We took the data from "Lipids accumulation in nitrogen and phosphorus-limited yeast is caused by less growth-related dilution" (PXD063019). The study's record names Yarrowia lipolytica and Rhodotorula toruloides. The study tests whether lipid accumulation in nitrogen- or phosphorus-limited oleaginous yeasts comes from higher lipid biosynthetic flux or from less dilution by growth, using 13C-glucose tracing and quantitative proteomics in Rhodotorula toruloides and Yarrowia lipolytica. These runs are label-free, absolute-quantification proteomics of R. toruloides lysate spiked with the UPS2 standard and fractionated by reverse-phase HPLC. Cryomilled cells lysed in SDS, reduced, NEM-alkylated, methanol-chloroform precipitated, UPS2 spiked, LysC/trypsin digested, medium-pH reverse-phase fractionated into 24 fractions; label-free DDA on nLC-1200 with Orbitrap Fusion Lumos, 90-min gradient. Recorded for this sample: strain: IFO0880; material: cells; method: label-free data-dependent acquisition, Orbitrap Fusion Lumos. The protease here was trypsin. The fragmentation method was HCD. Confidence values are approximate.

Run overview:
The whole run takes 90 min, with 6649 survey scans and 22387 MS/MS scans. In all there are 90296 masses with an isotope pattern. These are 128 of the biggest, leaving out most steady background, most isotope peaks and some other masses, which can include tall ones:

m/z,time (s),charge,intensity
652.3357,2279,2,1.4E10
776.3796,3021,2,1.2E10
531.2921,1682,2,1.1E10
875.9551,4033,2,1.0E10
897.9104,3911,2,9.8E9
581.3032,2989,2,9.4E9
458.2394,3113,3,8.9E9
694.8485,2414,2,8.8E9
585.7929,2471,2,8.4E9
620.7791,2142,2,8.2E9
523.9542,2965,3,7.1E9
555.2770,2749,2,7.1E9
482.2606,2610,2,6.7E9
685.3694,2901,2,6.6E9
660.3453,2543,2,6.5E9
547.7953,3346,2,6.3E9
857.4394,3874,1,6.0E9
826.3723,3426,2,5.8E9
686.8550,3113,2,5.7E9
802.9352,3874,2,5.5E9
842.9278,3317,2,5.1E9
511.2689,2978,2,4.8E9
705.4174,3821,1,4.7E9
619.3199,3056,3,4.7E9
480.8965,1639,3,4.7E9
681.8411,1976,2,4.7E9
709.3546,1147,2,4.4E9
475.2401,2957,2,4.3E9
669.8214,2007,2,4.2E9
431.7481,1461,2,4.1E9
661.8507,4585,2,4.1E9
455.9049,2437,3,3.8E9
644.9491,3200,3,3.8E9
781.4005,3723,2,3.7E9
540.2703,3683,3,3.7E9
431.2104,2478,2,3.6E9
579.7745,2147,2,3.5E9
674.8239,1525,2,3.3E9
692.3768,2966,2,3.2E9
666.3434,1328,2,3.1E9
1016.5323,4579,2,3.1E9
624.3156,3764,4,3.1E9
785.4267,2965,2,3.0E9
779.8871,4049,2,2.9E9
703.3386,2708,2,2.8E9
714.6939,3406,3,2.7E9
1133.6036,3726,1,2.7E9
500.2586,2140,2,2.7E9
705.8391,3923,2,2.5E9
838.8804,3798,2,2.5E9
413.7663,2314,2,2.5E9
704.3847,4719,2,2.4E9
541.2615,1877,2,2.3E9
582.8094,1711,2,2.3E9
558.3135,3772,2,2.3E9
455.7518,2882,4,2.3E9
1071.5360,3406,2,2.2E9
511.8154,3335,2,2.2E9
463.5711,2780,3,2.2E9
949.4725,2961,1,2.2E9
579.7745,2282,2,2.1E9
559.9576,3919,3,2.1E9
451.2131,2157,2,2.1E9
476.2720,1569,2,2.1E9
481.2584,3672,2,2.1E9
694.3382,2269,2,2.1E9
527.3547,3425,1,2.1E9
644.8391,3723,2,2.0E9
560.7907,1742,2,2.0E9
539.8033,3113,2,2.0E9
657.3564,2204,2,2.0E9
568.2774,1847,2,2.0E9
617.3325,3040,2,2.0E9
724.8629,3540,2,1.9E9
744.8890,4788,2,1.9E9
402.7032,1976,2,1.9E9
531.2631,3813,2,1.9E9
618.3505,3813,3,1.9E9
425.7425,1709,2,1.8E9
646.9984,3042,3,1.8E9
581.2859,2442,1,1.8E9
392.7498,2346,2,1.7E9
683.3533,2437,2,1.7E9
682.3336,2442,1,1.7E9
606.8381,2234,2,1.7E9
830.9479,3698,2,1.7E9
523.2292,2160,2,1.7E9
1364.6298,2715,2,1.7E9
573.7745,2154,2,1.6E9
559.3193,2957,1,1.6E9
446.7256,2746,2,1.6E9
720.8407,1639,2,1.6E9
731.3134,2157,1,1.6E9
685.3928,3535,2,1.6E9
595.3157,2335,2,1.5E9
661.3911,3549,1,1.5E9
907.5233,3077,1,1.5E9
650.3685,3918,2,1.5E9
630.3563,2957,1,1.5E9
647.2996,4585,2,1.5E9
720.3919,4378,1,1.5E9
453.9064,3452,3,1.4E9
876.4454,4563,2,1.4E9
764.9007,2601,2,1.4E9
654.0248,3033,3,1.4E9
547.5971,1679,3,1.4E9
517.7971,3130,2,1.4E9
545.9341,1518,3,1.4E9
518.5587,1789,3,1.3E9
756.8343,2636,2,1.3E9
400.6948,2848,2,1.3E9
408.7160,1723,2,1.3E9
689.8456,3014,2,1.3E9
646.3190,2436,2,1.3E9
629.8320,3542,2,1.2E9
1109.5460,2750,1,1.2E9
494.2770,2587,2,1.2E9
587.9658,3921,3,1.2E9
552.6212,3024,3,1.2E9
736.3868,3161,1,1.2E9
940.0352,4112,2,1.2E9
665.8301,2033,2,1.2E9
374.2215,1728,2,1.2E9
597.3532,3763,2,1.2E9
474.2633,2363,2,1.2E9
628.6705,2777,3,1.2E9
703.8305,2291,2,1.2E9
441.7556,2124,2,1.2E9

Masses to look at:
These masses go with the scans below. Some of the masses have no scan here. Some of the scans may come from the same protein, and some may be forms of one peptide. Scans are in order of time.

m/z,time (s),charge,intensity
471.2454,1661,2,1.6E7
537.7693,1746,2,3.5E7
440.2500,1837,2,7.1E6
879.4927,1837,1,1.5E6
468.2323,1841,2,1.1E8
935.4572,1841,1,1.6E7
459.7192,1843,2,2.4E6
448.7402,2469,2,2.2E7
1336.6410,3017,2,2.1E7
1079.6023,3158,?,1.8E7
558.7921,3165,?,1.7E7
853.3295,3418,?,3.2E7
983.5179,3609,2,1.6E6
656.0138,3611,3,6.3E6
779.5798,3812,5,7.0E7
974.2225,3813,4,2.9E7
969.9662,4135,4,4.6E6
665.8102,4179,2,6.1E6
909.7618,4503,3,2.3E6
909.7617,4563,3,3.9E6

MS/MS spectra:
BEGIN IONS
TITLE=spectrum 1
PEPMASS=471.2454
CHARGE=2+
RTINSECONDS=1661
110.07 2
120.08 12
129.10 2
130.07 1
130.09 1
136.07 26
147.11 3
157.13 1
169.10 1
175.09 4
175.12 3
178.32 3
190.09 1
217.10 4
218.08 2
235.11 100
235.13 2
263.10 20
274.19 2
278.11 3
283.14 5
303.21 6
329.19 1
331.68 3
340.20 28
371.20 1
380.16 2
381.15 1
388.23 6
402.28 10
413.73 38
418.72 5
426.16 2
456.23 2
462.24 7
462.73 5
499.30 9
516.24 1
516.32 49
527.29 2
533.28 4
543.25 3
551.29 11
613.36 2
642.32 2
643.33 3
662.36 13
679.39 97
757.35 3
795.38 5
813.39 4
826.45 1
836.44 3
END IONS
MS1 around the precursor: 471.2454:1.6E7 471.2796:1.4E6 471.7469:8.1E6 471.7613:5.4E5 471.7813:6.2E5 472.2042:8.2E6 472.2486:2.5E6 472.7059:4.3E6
Ranking: {"DFYNVRK": "secure"}
Marked peaks: 147.11 y1+ | 303.21 y2+ | 402.28 y3+ | 516.32 y4+ | 679.39 y5+ | 340.20 y5++ | 826.45 y6+ | 413.73 y6++ | 263.10 b2+ | 426.16 b3+ | 795.38 b6+ | 129.10 y1-H2O+ | 130.09 y1-NH3+ | 499.30 y4-NH3+ | 662.36 y5-NH3+ | 331.68 y5-NH3++ | 235.11 a2+ | 462.24 parent-H2O++ | 462.73 parent-NH3++ | 278.11 YN internal | 533.28 YNVR internal | 120.08 imm(F) | 136.07 imm(Y)

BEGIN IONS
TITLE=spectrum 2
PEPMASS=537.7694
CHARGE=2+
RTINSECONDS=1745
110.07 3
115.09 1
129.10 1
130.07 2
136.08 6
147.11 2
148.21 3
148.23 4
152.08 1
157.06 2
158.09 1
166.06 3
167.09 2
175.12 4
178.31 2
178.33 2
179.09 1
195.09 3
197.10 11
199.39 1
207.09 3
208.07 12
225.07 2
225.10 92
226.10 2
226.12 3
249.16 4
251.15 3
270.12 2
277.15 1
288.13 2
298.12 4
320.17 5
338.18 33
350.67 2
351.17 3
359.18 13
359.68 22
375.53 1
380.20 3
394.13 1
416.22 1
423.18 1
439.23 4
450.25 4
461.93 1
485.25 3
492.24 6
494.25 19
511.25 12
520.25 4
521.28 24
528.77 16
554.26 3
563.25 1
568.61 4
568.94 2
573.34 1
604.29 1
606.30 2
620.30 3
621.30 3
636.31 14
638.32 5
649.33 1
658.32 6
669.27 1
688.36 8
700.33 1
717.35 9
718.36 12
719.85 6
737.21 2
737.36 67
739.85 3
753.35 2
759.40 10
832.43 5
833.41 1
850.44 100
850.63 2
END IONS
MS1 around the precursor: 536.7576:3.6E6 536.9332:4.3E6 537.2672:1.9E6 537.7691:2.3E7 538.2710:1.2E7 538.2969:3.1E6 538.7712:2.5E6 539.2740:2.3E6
Ranking: {"SHLTDAGAFR": "secure"}
Marked peaks: 175.12 y1+ | 450.25 y4+ | 521.28 y5+ | 636.31 y6+ | 737.36 y7+ | 850.44 y8+ | 494.25 y9++ | 225.10 b2+ | 338.18 b3+ | 439.23 b4+ | 554.26 b5+ | 753.35 b8+ | 158.09 y1-NH3+ | 832.43 y8-H2O+ | 833.41 y8-NH3+ | 485.25 y9-H2O++ | 207.09 b2-H2O+ | 320.17 b3-H2O+ | 197.10 a2+ | 528.77 parent-H2O++ | 251.15 HL internal | 110.07 imm(H)

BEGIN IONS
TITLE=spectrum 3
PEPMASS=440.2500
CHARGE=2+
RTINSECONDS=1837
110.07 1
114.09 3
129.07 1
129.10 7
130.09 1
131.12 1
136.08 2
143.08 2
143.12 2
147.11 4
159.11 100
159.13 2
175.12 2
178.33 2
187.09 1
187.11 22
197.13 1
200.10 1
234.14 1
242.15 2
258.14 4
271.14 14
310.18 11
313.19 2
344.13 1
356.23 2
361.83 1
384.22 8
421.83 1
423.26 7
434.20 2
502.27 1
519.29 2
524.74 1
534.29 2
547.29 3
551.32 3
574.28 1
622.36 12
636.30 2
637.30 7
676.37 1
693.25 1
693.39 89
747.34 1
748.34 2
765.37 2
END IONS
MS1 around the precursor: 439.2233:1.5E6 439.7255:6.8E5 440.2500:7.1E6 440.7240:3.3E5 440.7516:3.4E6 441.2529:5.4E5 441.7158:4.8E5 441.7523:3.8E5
Ranking: {"SVAAQIYK": "secure"}
Marked peaks: 147.11 y1+ | 310.18 y2+ | 423.26 y3+ | 551.32 y4+ | 622.36 y5+ | 693.39 y6+ | 187.11 b2+ | 258.14 b3+ | 129.10 y1-H2O+ | 130.09 y1-NH3+ | 534.29 y4-NH3+ | 676.37 y6-NH3+ | 159.11 a2+ | 143.08 AA internal | 200.10 AQ internal | 242.15 QI internal | 271.14 AAQ internal | 313.19 AQI internal | 384.22 AAQI internal | 136.08 imm(Y)

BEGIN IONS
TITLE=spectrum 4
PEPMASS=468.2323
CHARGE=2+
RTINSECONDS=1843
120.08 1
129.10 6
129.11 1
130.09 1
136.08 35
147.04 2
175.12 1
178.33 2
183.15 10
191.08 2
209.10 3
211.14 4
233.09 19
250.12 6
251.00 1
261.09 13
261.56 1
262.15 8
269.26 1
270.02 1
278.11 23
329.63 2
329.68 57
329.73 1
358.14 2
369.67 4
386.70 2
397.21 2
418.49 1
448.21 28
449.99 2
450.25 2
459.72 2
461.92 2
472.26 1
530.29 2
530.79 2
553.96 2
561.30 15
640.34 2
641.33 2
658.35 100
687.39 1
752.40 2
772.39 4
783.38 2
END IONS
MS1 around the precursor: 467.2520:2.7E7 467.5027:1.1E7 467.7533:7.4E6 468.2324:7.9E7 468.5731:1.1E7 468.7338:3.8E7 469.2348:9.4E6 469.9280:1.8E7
Ranking: {"YNPLGESR": "secure"}
Marked peaks: 175.12 y1+ | 262.15 y2+ | 448.21 y4+ | 561.30 y5+ | 658.35 y6+ | 329.68 y6++ | 772.39 y7+ | 386.70 y7++ | 278.11 b2+ | 640.34 y6-H2O+ | 641.33 y6-NH3+ | 261.09 b2-NH3+ | 358.14 b3-NH3+ | 250.12 a2+ | 459.72 parent-NH3++ | 183.15 PL-CO internal | 211.14 PL internal | 397.21 PLGE internal | 136.08 imm(Y)

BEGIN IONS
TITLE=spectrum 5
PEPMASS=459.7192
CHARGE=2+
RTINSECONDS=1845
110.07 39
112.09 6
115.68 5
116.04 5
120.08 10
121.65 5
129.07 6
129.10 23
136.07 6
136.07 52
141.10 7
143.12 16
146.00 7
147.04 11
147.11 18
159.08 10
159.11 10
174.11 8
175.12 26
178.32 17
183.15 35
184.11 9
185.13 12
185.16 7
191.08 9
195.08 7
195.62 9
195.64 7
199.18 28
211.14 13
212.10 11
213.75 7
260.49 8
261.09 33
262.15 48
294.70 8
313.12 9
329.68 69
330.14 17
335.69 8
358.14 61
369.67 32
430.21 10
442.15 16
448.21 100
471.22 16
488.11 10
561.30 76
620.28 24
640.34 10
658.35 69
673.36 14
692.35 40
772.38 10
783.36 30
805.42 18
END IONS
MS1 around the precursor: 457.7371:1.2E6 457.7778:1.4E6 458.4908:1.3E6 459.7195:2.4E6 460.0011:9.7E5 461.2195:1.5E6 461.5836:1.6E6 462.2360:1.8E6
Relative to scan 4, this peptide measures about 17.03 Da lighter. Shared peaks include that scan's y1+, y2+, y4+, y5+, y6+ and y6++. Shifted by that mass: scan 4's b2+ to 261.09.
Ranking: {"YN[-17.0265]PLGESR": "favoured"}
Marked peaks: 175.12 y1+ | 262.15 y2+ | 448.21 y4+ | 561.30 y5+ | 658.35 y6+ | 329.68 y6++ | 261.09 b2+ | 358.14 b3+ | 471.22 b4+ | 430.21 y4-H2O+ | 640.34 y6-H2O+ | 369.67 y7-NH3++ | 330.14 a3+ | 183.15 PL-CO internal | 195.08 N[-17.0265]P internal | 211.14 PL internal | 112.09 imm(R-NH3) | 136.07 imm(Y)

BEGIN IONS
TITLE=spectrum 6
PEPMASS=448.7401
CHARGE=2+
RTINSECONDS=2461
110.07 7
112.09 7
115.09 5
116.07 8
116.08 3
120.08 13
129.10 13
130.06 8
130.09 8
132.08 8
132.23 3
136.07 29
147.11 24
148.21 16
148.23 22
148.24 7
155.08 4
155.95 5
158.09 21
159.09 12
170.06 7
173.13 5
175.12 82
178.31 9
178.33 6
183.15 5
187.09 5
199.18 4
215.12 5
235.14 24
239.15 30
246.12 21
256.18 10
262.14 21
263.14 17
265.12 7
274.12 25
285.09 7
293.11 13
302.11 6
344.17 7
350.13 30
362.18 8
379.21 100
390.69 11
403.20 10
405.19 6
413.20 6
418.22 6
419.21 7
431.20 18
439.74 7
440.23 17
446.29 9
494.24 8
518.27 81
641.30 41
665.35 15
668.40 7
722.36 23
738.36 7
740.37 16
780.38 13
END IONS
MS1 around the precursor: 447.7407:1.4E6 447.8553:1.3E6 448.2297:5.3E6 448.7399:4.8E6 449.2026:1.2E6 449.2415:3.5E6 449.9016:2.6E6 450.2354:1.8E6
Ranking: {"VRFDFGR": "secure"}
Marked peaks: 175.12 y1+ | 379.21 y3+ | 494.24 y4+ | 641.30 y5+ | 256.18 b2+ | 518.27 b4+ | 665.35 b5+ | 722.36 b6+ | 158.09 y1-NH3+ | 215.12 y2-NH3+ | 362.18 y3-NH3+ | 780.38 y6-NH3+ | 390.69 y6-NH3++ | 239.15 b2-NH3+ | 439.74 parent-H2O++ | 440.23 parent-NH3++ | 112.09 imm(R-NH3) | 120.08 imm(F)

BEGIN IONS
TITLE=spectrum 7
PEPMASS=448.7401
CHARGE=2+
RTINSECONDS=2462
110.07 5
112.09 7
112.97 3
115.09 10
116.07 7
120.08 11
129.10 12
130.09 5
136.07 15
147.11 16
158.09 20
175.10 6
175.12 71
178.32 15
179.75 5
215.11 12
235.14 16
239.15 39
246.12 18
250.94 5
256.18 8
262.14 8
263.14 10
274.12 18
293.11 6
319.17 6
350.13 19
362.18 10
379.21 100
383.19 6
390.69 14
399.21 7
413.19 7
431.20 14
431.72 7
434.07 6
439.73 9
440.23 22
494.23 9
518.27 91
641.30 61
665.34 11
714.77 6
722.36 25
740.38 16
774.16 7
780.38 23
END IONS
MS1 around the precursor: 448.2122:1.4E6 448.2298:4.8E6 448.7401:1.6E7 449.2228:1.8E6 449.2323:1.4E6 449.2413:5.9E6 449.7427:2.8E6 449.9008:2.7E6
The same precursor as scan 6 and at about the same time. The peaks in common include that scan's b2+, b4+, b5+, b6+, y1+, y3+, y4+ and y5+.
Ranking: {"VRFDFGR": "secure"}
Marked peaks: 175.12 y1+ | 379.21 y3+ | 494.23 y4+ | 641.30 y5+ | 399.21 y6++ | 256.18 b2+ | 518.27 b4+ | 665.34 b5+ | 722.36 b6+ | 158.09 y1-NH3+ | 215.11 y2-NH3+ | 362.18 y3-NH3+ | 780.38 y6-NH3+ | 390.69 y6-NH3++ | 239.15 b2-NH3+ | 439.73 parent-H2O++ | 440.23 parent-NH3++ | 112.09 imm(R-NH3) | 120.08 imm(F)

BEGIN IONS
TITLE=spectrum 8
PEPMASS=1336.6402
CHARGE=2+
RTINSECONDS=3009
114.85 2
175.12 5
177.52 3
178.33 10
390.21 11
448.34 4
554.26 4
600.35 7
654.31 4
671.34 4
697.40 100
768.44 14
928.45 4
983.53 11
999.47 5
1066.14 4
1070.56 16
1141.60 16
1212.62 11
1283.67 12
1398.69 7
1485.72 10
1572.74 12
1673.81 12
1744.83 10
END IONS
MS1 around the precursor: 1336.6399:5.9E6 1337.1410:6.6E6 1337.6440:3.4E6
Ranking: {"ALDNSAVEQATSSDAAASSQAPPLSQR": "secure"}
Marked peaks: 175.12 y1+ | 390.21 y3+ | 600.35 y5+ | 697.40 y6+ | 768.44 y7+ | 983.53 y9+ | 1070.56 y10+ | 1141.60 y11+ | 1212.62 y12+ | 1283.67 y13+ | 1398.69 y14+ | 1485.72 y15+ | 1572.74 y16+ | 1673.81 y17+ | 1744.83 y18+ | 671.34 b7+ | 928.45 b9+ | 999.47 b10+ | 554.26 b6-H2O+ | 654.31 b7-NH3+

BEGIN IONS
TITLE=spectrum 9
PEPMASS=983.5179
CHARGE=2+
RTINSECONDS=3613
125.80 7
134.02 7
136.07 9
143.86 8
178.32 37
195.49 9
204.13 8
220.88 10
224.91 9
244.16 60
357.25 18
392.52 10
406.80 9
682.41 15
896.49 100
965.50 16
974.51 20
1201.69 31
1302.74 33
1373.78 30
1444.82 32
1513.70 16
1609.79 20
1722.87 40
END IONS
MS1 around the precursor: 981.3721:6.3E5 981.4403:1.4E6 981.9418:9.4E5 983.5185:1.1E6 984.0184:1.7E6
Ranking: {"SSPSYAATSYIRPVELPK": "probable"}
Marked peaks: 244.16 y2+ | 357.25 y3+ | 682.41 y6+ | 1201.69 y10+ | 1302.74 y11+ | 1373.78 y12+ | 1444.82 y13+ | 896.49 y16++ | 1609.79 b15+ | 1722.87 b16+ | 974.51 parent-H2O++ | 136.07 imm(Y)

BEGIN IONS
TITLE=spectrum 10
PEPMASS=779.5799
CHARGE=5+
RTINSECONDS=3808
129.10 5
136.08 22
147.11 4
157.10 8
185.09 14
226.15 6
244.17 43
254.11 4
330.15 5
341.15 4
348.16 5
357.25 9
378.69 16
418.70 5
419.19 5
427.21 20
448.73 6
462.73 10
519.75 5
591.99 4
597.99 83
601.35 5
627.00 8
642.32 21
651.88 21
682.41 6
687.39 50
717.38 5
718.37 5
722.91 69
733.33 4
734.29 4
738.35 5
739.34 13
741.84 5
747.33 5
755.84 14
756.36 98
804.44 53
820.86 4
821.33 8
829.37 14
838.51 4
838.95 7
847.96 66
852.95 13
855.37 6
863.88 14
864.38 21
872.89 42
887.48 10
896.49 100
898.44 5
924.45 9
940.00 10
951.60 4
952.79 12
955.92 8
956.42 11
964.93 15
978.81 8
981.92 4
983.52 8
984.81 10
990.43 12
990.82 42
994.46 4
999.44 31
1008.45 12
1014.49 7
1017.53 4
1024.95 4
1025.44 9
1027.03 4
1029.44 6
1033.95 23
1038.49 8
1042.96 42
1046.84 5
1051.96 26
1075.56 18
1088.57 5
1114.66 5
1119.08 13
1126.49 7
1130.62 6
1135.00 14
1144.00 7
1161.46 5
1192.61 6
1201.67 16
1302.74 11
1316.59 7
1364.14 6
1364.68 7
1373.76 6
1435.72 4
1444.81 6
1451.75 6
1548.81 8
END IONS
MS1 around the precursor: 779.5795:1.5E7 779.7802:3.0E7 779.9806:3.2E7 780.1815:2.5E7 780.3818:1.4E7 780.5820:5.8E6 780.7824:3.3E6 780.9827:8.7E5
Compared with scan 9, this peptide measures about 1927.84 Da heavier. Shared peaks include that scan's y2+, y3+, y6+, y11+, y13+ and y16++.
Ranking: {"QRLEDNPANYDGHFSPSSSPSYAATSYIRPVELPK": "secure"}
Marked peaks: 147.11 y1+ | 244.17 y2+ | 357.25 y3+ | 682.41 y6+ | 838.51 y7+ | 951.60 y8+ | 1114.66 y9+ | 601.35 y10++ | 1302.74 y11+ | 651.88 y11++ | 687.39 y12++ | 1444.81 y13+ | 722.91 y13++ | 804.44 y14++ | 847.96 y15++ | 896.49 y16++ | 597.99 y16+++ | 940.00 y17++ | 627.00 y17+++ | 983.52 y18++ | 1027.03 y19++ | 1075.56 y20++ | 717.38 y20+++ | 1119.08 y21++ | 1192.61 y22++ | 898.44 y25+++ | 952.79 y26+++ | 990.82 y27+++ | 1014.49 y28+++ | 1046.84 y29+++ | 642.32 b5+ | 756.36 b6+ | 378.69 b6++ | 427.21 b7++ | 924.45 b8+ | 462.73 b8++ | 1038.49 b9+ | 519.75 b9++ | 1316.59 b11+ | 755.84 b13++ | 829.37 b14++ | 872.89 b15++ | 964.93 b17++ | 1008.45 b18++ | 1051.96 b19++ | 1144.00 b21++ | 129.10 y1-H2O+ | 226.15 y2-H2O+ | 838.95 y15-H2O++ | 887.48 y16-H2O++ | 738.35 b6-H2O+ | 739.34 b6-NH3+ | 418.70 b7-NH3++ | 747.33 b13-NH3++ | 820.86 b14-NH3++ | 863.88 b15-H2O++ | 864.38 b15-NH3++ | 955.92 b17-H2O++ | 956.42 b17-NH3++ | 999.44 b18-H2O++ | 1042.96 b19-H2O++ | 1135.00 b21-H2O++ | 157.10 SP-CO internal | 185.09 SP internal | 330.15 PSY-H2O internal | 348.16 PSY internal | 419.19 FSPS internal | 136.08 imm(Y)

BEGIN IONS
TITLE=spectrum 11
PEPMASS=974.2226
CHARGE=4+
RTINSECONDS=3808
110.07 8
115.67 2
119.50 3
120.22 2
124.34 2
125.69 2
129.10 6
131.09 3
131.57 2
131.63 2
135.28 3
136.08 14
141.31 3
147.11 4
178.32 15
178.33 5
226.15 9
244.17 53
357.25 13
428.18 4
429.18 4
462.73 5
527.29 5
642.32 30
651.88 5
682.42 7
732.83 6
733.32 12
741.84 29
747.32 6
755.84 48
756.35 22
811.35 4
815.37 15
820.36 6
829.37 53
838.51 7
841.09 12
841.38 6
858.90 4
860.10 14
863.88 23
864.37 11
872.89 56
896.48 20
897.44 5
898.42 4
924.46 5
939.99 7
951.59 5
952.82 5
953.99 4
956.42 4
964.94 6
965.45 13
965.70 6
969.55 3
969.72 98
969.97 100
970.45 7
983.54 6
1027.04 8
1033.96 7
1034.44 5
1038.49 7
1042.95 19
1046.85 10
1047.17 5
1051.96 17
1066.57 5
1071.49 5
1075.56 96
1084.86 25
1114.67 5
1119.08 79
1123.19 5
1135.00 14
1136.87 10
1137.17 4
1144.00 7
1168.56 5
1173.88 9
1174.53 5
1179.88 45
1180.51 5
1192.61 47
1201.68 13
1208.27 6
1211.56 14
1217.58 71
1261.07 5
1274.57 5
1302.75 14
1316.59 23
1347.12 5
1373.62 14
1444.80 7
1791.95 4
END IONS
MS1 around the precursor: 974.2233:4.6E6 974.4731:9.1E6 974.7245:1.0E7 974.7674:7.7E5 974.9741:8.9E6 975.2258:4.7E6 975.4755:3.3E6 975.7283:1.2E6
The same neutral mass as scan 10, in a different charge state and at about the same time. The peaks in common include that scan's y17++, y18++, y19++, y20++, y21++, y22++, y26+++ and y29+++.
Ranking: {"QRLEDNPANYDGHFSPSSSPSYAATSYIRPVELPK": "secure"}
Marked peaks: 147.11 y1+ | 244.17 y2+ | 357.25 y3+ | 682.42 y6+ | 838.51 y7+ | 951.59 y8+ | 1114.67 y9+ | 1201.68 y10+ | 1302.75 y11+ | 651.88 y11++ | 1444.80 y13+ | 1791.95 y16+ | 896.48 y16++ | 939.99 y17++ | 983.54 y18++ | 1027.04 y19++ | 1075.56 y20++ | 1119.08 y21++ | 1192.61 y22++ | 841.09 y23+++ | 860.10 y24+++ | 952.82 y26+++ | 1046.85 y29+++ | 1084.86 y30+++ | 1123.19 y31+++ | 527.29 b4+ | 642.32 b5+ | 756.35 b6+ | 924.46 b8+ | 462.73 b8++ | 1038.49 b9+ | 1316.59 b11+ | 1373.62 b12+ | 755.84 b13++ | 829.37 b14++ | 872.89 b15++ | 964.94 b17++ | 1051.96 b19++ | 1144.00 b21++ | 1261.07 b23++ | 1347.12 b25++ | 898.42 b25+++ | 1071.49 b29+++ | 1136.87 b31+++ | 1179.88 b32+++ | 1217.58 b33+++ | 129.10 y1-H2O+ | 226.15 y2-H2O+ | 1066.57 y20-H2O++ | 747.32 b13-NH3++ | 820.36 b14-H2O++ | 863.88 b15-H2O++ | 864.37 b15-NH3++ | 956.42 b17-NH3++ | 1042.95 b19-H2O++ | 1135.00 b21-H2O++ | 969.72 parent-H2O++++ | 969.97 parent-NH3++++ | 110.07 imm(H) | 136.08 imm(Y)

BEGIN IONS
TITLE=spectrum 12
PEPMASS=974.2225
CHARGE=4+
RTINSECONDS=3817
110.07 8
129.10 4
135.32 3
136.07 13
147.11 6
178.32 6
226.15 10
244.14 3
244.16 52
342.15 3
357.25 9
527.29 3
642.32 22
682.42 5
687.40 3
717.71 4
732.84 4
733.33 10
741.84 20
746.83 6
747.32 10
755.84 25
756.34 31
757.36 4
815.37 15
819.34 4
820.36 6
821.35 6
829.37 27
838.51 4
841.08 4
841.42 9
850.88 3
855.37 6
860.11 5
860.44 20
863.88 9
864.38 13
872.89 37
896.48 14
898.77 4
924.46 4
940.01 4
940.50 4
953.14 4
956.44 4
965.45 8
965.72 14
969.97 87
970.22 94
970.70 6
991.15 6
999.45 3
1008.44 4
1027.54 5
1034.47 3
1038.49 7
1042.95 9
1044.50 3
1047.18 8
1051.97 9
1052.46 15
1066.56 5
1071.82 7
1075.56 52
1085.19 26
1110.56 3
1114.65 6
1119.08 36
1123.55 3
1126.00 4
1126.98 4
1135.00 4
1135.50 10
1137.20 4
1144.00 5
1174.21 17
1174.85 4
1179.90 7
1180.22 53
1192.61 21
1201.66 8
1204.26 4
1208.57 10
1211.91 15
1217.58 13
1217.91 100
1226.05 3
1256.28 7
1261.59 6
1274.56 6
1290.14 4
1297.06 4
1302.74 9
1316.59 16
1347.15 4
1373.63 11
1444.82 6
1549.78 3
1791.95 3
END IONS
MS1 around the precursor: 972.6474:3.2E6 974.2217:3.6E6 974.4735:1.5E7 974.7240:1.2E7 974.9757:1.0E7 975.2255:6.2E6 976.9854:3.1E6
Same precursor as scan 11 and at about the same time. The peaks in common include scan 11's y16+, y16++, y17++, y20++, y21++, y22++, y23+++ and y24+++.
Ranking: {"QRLEDNPANYDGHFSPSSSPSYAATSYIRPVELPK": "secure"}
Marked peaks: 147.11 y1+ | 244.16 y2+ | 357.25 y3+ | 682.42 y6+ | 838.51 y7+ | 1114.65 y9+ | 1302.74 y11+ | 687.40 y12++ | 1444.82 y13+ | 1791.95 y16+ | 896.48 y16++ | 940.01 y17++ | 1075.56 y20++ | 1119.08 y21++ | 1192.61 y22++ | 841.08 y23+++ | 860.11 y24+++ | 1347.15 y25++ | 527.29 b4+ | 642.32 b5+ | 924.46 b8+ | 1038.49 b9+ | 1316.59 b11+ | 1373.63 b12+ | 755.84 b13++ | 829.37 b14++ | 872.89 b15++ | 1008.44 b18++ | 1051.97 b19++ | 1144.00 b21++ | 1179.90 b32+++ | 1217.58 b33+++ | 129.10 y1-H2O+ | 226.15 y2-H2O+ | 1066.56 y20-H2O++ | 1110.56 y21-NH3++ | 746.83 b13-H2O++ | 747.32 b13-NH3++ | 820.36 b14-H2O++ | 863.88 b15-H2O++ | 864.38 b15-NH3++ | 999.45 b18-H2O++ | 1042.95 b19-H2O++ | 1135.00 b21-H2O++ | 1135.50 b21-NH3++ | 969.97 parent-NH3++++ | 342.15 GHF internal | 110.07 imm(H) | 136.07 imm(Y) | 756.34 b13++ 13C | 841.42 y23+++ 13C | 970.22 parent-NH3++++ 13C | 1052.46 b19++ 13C

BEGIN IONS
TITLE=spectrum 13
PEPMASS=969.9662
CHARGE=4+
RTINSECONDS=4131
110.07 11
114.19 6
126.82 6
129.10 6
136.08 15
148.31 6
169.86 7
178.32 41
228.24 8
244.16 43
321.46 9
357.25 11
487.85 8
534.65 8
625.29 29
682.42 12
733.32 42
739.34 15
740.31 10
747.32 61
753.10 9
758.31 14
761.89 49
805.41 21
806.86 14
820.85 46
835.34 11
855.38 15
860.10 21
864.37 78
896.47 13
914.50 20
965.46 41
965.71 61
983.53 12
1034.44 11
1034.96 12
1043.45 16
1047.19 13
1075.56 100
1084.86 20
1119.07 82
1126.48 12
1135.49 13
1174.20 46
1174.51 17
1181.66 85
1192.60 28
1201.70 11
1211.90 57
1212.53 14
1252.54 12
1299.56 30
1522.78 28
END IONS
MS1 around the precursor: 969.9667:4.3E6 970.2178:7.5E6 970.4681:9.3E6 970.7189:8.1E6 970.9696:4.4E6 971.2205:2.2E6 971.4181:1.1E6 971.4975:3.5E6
Against scan 12, the neutral mass is about 17.03 Da lighter. Recurring here: scan 12's y2+, y3+, y6+, y16++, y20++, y21++, y22++ and y24+++. Shifted by that mass, divided by the ion's charge: that scan's b5+ to 625.29, b11+ to 1299.56, b13++ to 747.32, b14++ to 820.85, b15++ to 864.37.
Ranking: {"[-17.0265]-QRLEDNPANYDGHFSPSSSPSYAATSYIRPVELPK": "probable"}
Marked peaks: 244.16 y2+ | 357.25 y3+ | 682.42 y6+ | 1201.70 y10+ | 896.47 y16++ | 983.53 y18++ | 1075.56 y20++ | 1119.07 y21++ | 1192.60 y22++ | 860.10 y24+++ | 1084.86 y30+++ | 625.29 b5+ | 739.34 b6+ | 1299.56 b11+ | 747.32 b13++ | 820.85 b14++ | 864.37 b15++ | 1043.45 b19++ | 1135.49 b21++ | 1252.54 b23++ | 1174.20 b32+++ | 1211.90 b33+++ | 129.10 y1-H2O+ | 855.38 b15-H2O++ | 1034.44 b19-H2O++ | 1126.48 b21-H2O++ | 965.46 parent-H2O++++ | 965.71 parent-NH3++++ | 110.07 imm(H) | 136.08 imm(Y)

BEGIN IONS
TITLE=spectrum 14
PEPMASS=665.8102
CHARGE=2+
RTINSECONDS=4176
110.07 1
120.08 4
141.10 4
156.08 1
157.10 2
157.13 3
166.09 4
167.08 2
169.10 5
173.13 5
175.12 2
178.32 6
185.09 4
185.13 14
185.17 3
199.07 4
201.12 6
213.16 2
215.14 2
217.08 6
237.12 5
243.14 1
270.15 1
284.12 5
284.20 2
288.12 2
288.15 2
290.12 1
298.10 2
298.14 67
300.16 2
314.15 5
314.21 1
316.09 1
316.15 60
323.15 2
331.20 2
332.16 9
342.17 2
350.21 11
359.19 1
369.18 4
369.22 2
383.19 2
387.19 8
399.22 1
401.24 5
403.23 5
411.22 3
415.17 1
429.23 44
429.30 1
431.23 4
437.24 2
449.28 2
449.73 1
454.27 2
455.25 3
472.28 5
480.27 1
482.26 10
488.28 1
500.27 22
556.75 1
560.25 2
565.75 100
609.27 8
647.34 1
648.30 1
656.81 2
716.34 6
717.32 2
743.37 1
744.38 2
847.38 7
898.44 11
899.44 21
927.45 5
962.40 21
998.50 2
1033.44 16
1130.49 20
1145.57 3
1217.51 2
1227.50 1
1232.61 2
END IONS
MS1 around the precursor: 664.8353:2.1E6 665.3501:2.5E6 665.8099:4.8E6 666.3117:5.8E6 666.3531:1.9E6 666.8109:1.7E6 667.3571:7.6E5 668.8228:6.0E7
Ranking: {"LSPADMC[+125.0477]ELAR": "secure"}
Marked peaks: 175.12 y1+ | 488.28 y4+ | 716.34 y5+ | 847.38 y6+ | 962.40 y7+ | 1033.44 y8+ | 1130.49 y9+ | 565.75 y9++ | 1217.51 y10+ | 609.27 y10++ | 201.12 b2+ | 369.22 b4+ | 556.75 y9-H2O++ | 173.13 a2+ | 656.81 parent-H2O++ | 284.12 PAD internal | 415.17 PADM internal

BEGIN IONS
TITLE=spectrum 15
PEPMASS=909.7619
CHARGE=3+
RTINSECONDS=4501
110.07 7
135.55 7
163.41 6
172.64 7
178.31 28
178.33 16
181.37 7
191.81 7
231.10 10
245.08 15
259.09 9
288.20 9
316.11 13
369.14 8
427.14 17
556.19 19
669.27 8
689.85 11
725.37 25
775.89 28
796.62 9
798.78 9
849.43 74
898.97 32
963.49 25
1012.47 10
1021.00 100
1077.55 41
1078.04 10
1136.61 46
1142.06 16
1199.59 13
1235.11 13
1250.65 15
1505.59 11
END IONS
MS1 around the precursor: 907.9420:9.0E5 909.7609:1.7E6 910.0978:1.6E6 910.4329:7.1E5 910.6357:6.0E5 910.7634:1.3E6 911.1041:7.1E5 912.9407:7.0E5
Ranking: {"EEADEIDEVFTAQNPHEALTAELR": "secure"}
Marked peaks: 288.20 y2+ | 1136.61 y10+ | 1250.65 y11+ | 689.85 y12++ | 725.37 y13++ | 775.89 y14++ | 849.43 y15++ | 898.97 y16++ | 963.49 y17++ | 1021.00 y18++ | 1077.55 y19++ | 1142.06 y20++ | 1199.59 y21++ | 1235.11 y22++ | 259.09 b2+ | 427.14 b4-H2O+ | 556.19 b5-H2O+ | 669.27 b6-H2O+ | 231.10 a2+ | 245.08 DE internal | 316.11 EAD internal | 110.07 imm(H)

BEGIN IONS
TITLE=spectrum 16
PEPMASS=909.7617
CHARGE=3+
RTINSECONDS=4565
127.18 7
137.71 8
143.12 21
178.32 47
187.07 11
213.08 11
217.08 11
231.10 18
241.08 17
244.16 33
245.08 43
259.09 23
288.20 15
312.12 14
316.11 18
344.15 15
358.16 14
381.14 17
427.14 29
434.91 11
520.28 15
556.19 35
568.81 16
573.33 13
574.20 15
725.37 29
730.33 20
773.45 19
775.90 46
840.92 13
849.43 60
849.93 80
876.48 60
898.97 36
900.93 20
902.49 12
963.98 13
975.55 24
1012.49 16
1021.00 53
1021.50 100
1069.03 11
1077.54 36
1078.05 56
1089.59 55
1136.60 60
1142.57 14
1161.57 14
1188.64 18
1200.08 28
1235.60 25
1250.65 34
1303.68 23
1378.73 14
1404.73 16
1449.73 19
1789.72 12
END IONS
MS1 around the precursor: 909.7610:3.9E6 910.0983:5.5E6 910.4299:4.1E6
Same precursor as scan 15. Recurring here: that scan's y10+, y11+, y13++, y14++, y15++, y16++, y18++ and y19++.
Ranking: {"EEADEIDEVFTAQNPHEALTAELR": "secure"}
Marked peaks: 288.20 y2+ | 773.45 y7+ | 902.49 y8+ | 520.28 y9++ | 1136.60 y10+ | 568.81 y10++ | 1250.65 y11+ | 1449.73 y13+ | 725.37 y13++ | 775.90 y14++ | 849.43 y15++ | 898.97 y16++ | 1021.00 y18++ | 1077.54 y19++ | 259.09 b2+ | 574.20 b5+ | 840.92 y15-NH3++ | 1012.49 y18-NH3++ | 1069.03 y19-NH3++ | 241.08 b2-H2O+ | 312.12 b3-H2O+ | 427.14 b4-H2O+ | 556.19 b5-H2O+ | 231.10 a2+ | 187.07 AD internal | 217.08 DE-CO internal | 245.08 DE internal | 316.11 EAD internal | 344.15 DEV internal | 849.93 y15++ 13C | 1021.50 y18++ 13C | 1078.05 y19++ 13C

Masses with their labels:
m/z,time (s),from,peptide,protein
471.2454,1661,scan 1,DFYNVRK,AMP deaminase (A0A0K3CQE8)
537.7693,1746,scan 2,SHLTDAGAFR,AMP deaminase (A0A0K3CQE8)
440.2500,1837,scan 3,SVAAQIYK,AMP deaminase (A0A0K3CQE8)
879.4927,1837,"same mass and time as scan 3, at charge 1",SVAAQIYK,AMP deaminase (A0A0K3CQE8)
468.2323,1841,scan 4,YNPLGESR,AMP deaminase (A0A0K3CQE8)
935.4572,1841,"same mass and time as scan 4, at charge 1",YNPLGESR,AMP deaminase (A0A0K3CQE8)
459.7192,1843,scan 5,YN[-17.0265]PLGESR (uncertain),"AMP deaminase (A0A0K3CQE8), if the peptide is right"
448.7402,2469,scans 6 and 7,VRFDFGR,AMP deaminase (A0A0K3CQE8)
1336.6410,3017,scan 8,ALDNSAVEQATSSDAAASSQAPPLSQR,AMP deaminase (A0A0K3CQE8)
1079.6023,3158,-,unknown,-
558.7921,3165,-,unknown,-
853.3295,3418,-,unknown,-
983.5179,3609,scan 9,SSPSYAATSYIRPVELPK,AMP deaminase (A0A0K3CQE8)
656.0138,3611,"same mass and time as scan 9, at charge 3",SSPSYAATSYIRPVELPK,AMP deaminase (A0A0K3CQE8)
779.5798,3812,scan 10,QRLEDNPANYDGHFSPSSSPSYAATSYIRPVELPK,AMP deaminase (A0A0K3CQE8)
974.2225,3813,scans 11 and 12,QRLEDNPANYDGHFSPSSSPSYAATSYIRPVELPK,AMP deaminase (A0A0K3CQE8)
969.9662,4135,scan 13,[-17.0265]-QRLEDNPANYDGHFSPSSSPSYAATSYIRPVELPK,AMP deaminase (A0A0K3CQE8)
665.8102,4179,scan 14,LSPADMC[+125.0477]ELAR,AMP deaminase (A0A0K3CQE8)
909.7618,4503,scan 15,EEADEIDEVFTAQNPHEALTAELR,AMP deaminase (A0A0K3CQE8)
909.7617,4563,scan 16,EEADEIDEVFTAQNPHEALTAELR,AMP deaminase (A0A0K3CQE8)

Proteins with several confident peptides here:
- Scans 1, 2, 3, 4, 6, 7, 8, 9, 10, 11, 12, 13, 14, 15 and 16: 10 peptides of AMP deaminase (FGENESH: predicted gene_16.110, A0A0K3CQE8). These scans cover residues 47-56, 192-215, 237-271, 313-319, 415-421, 501-508, 787-805 and 869-895 of its 934 residues. Scan 5 may belong here too.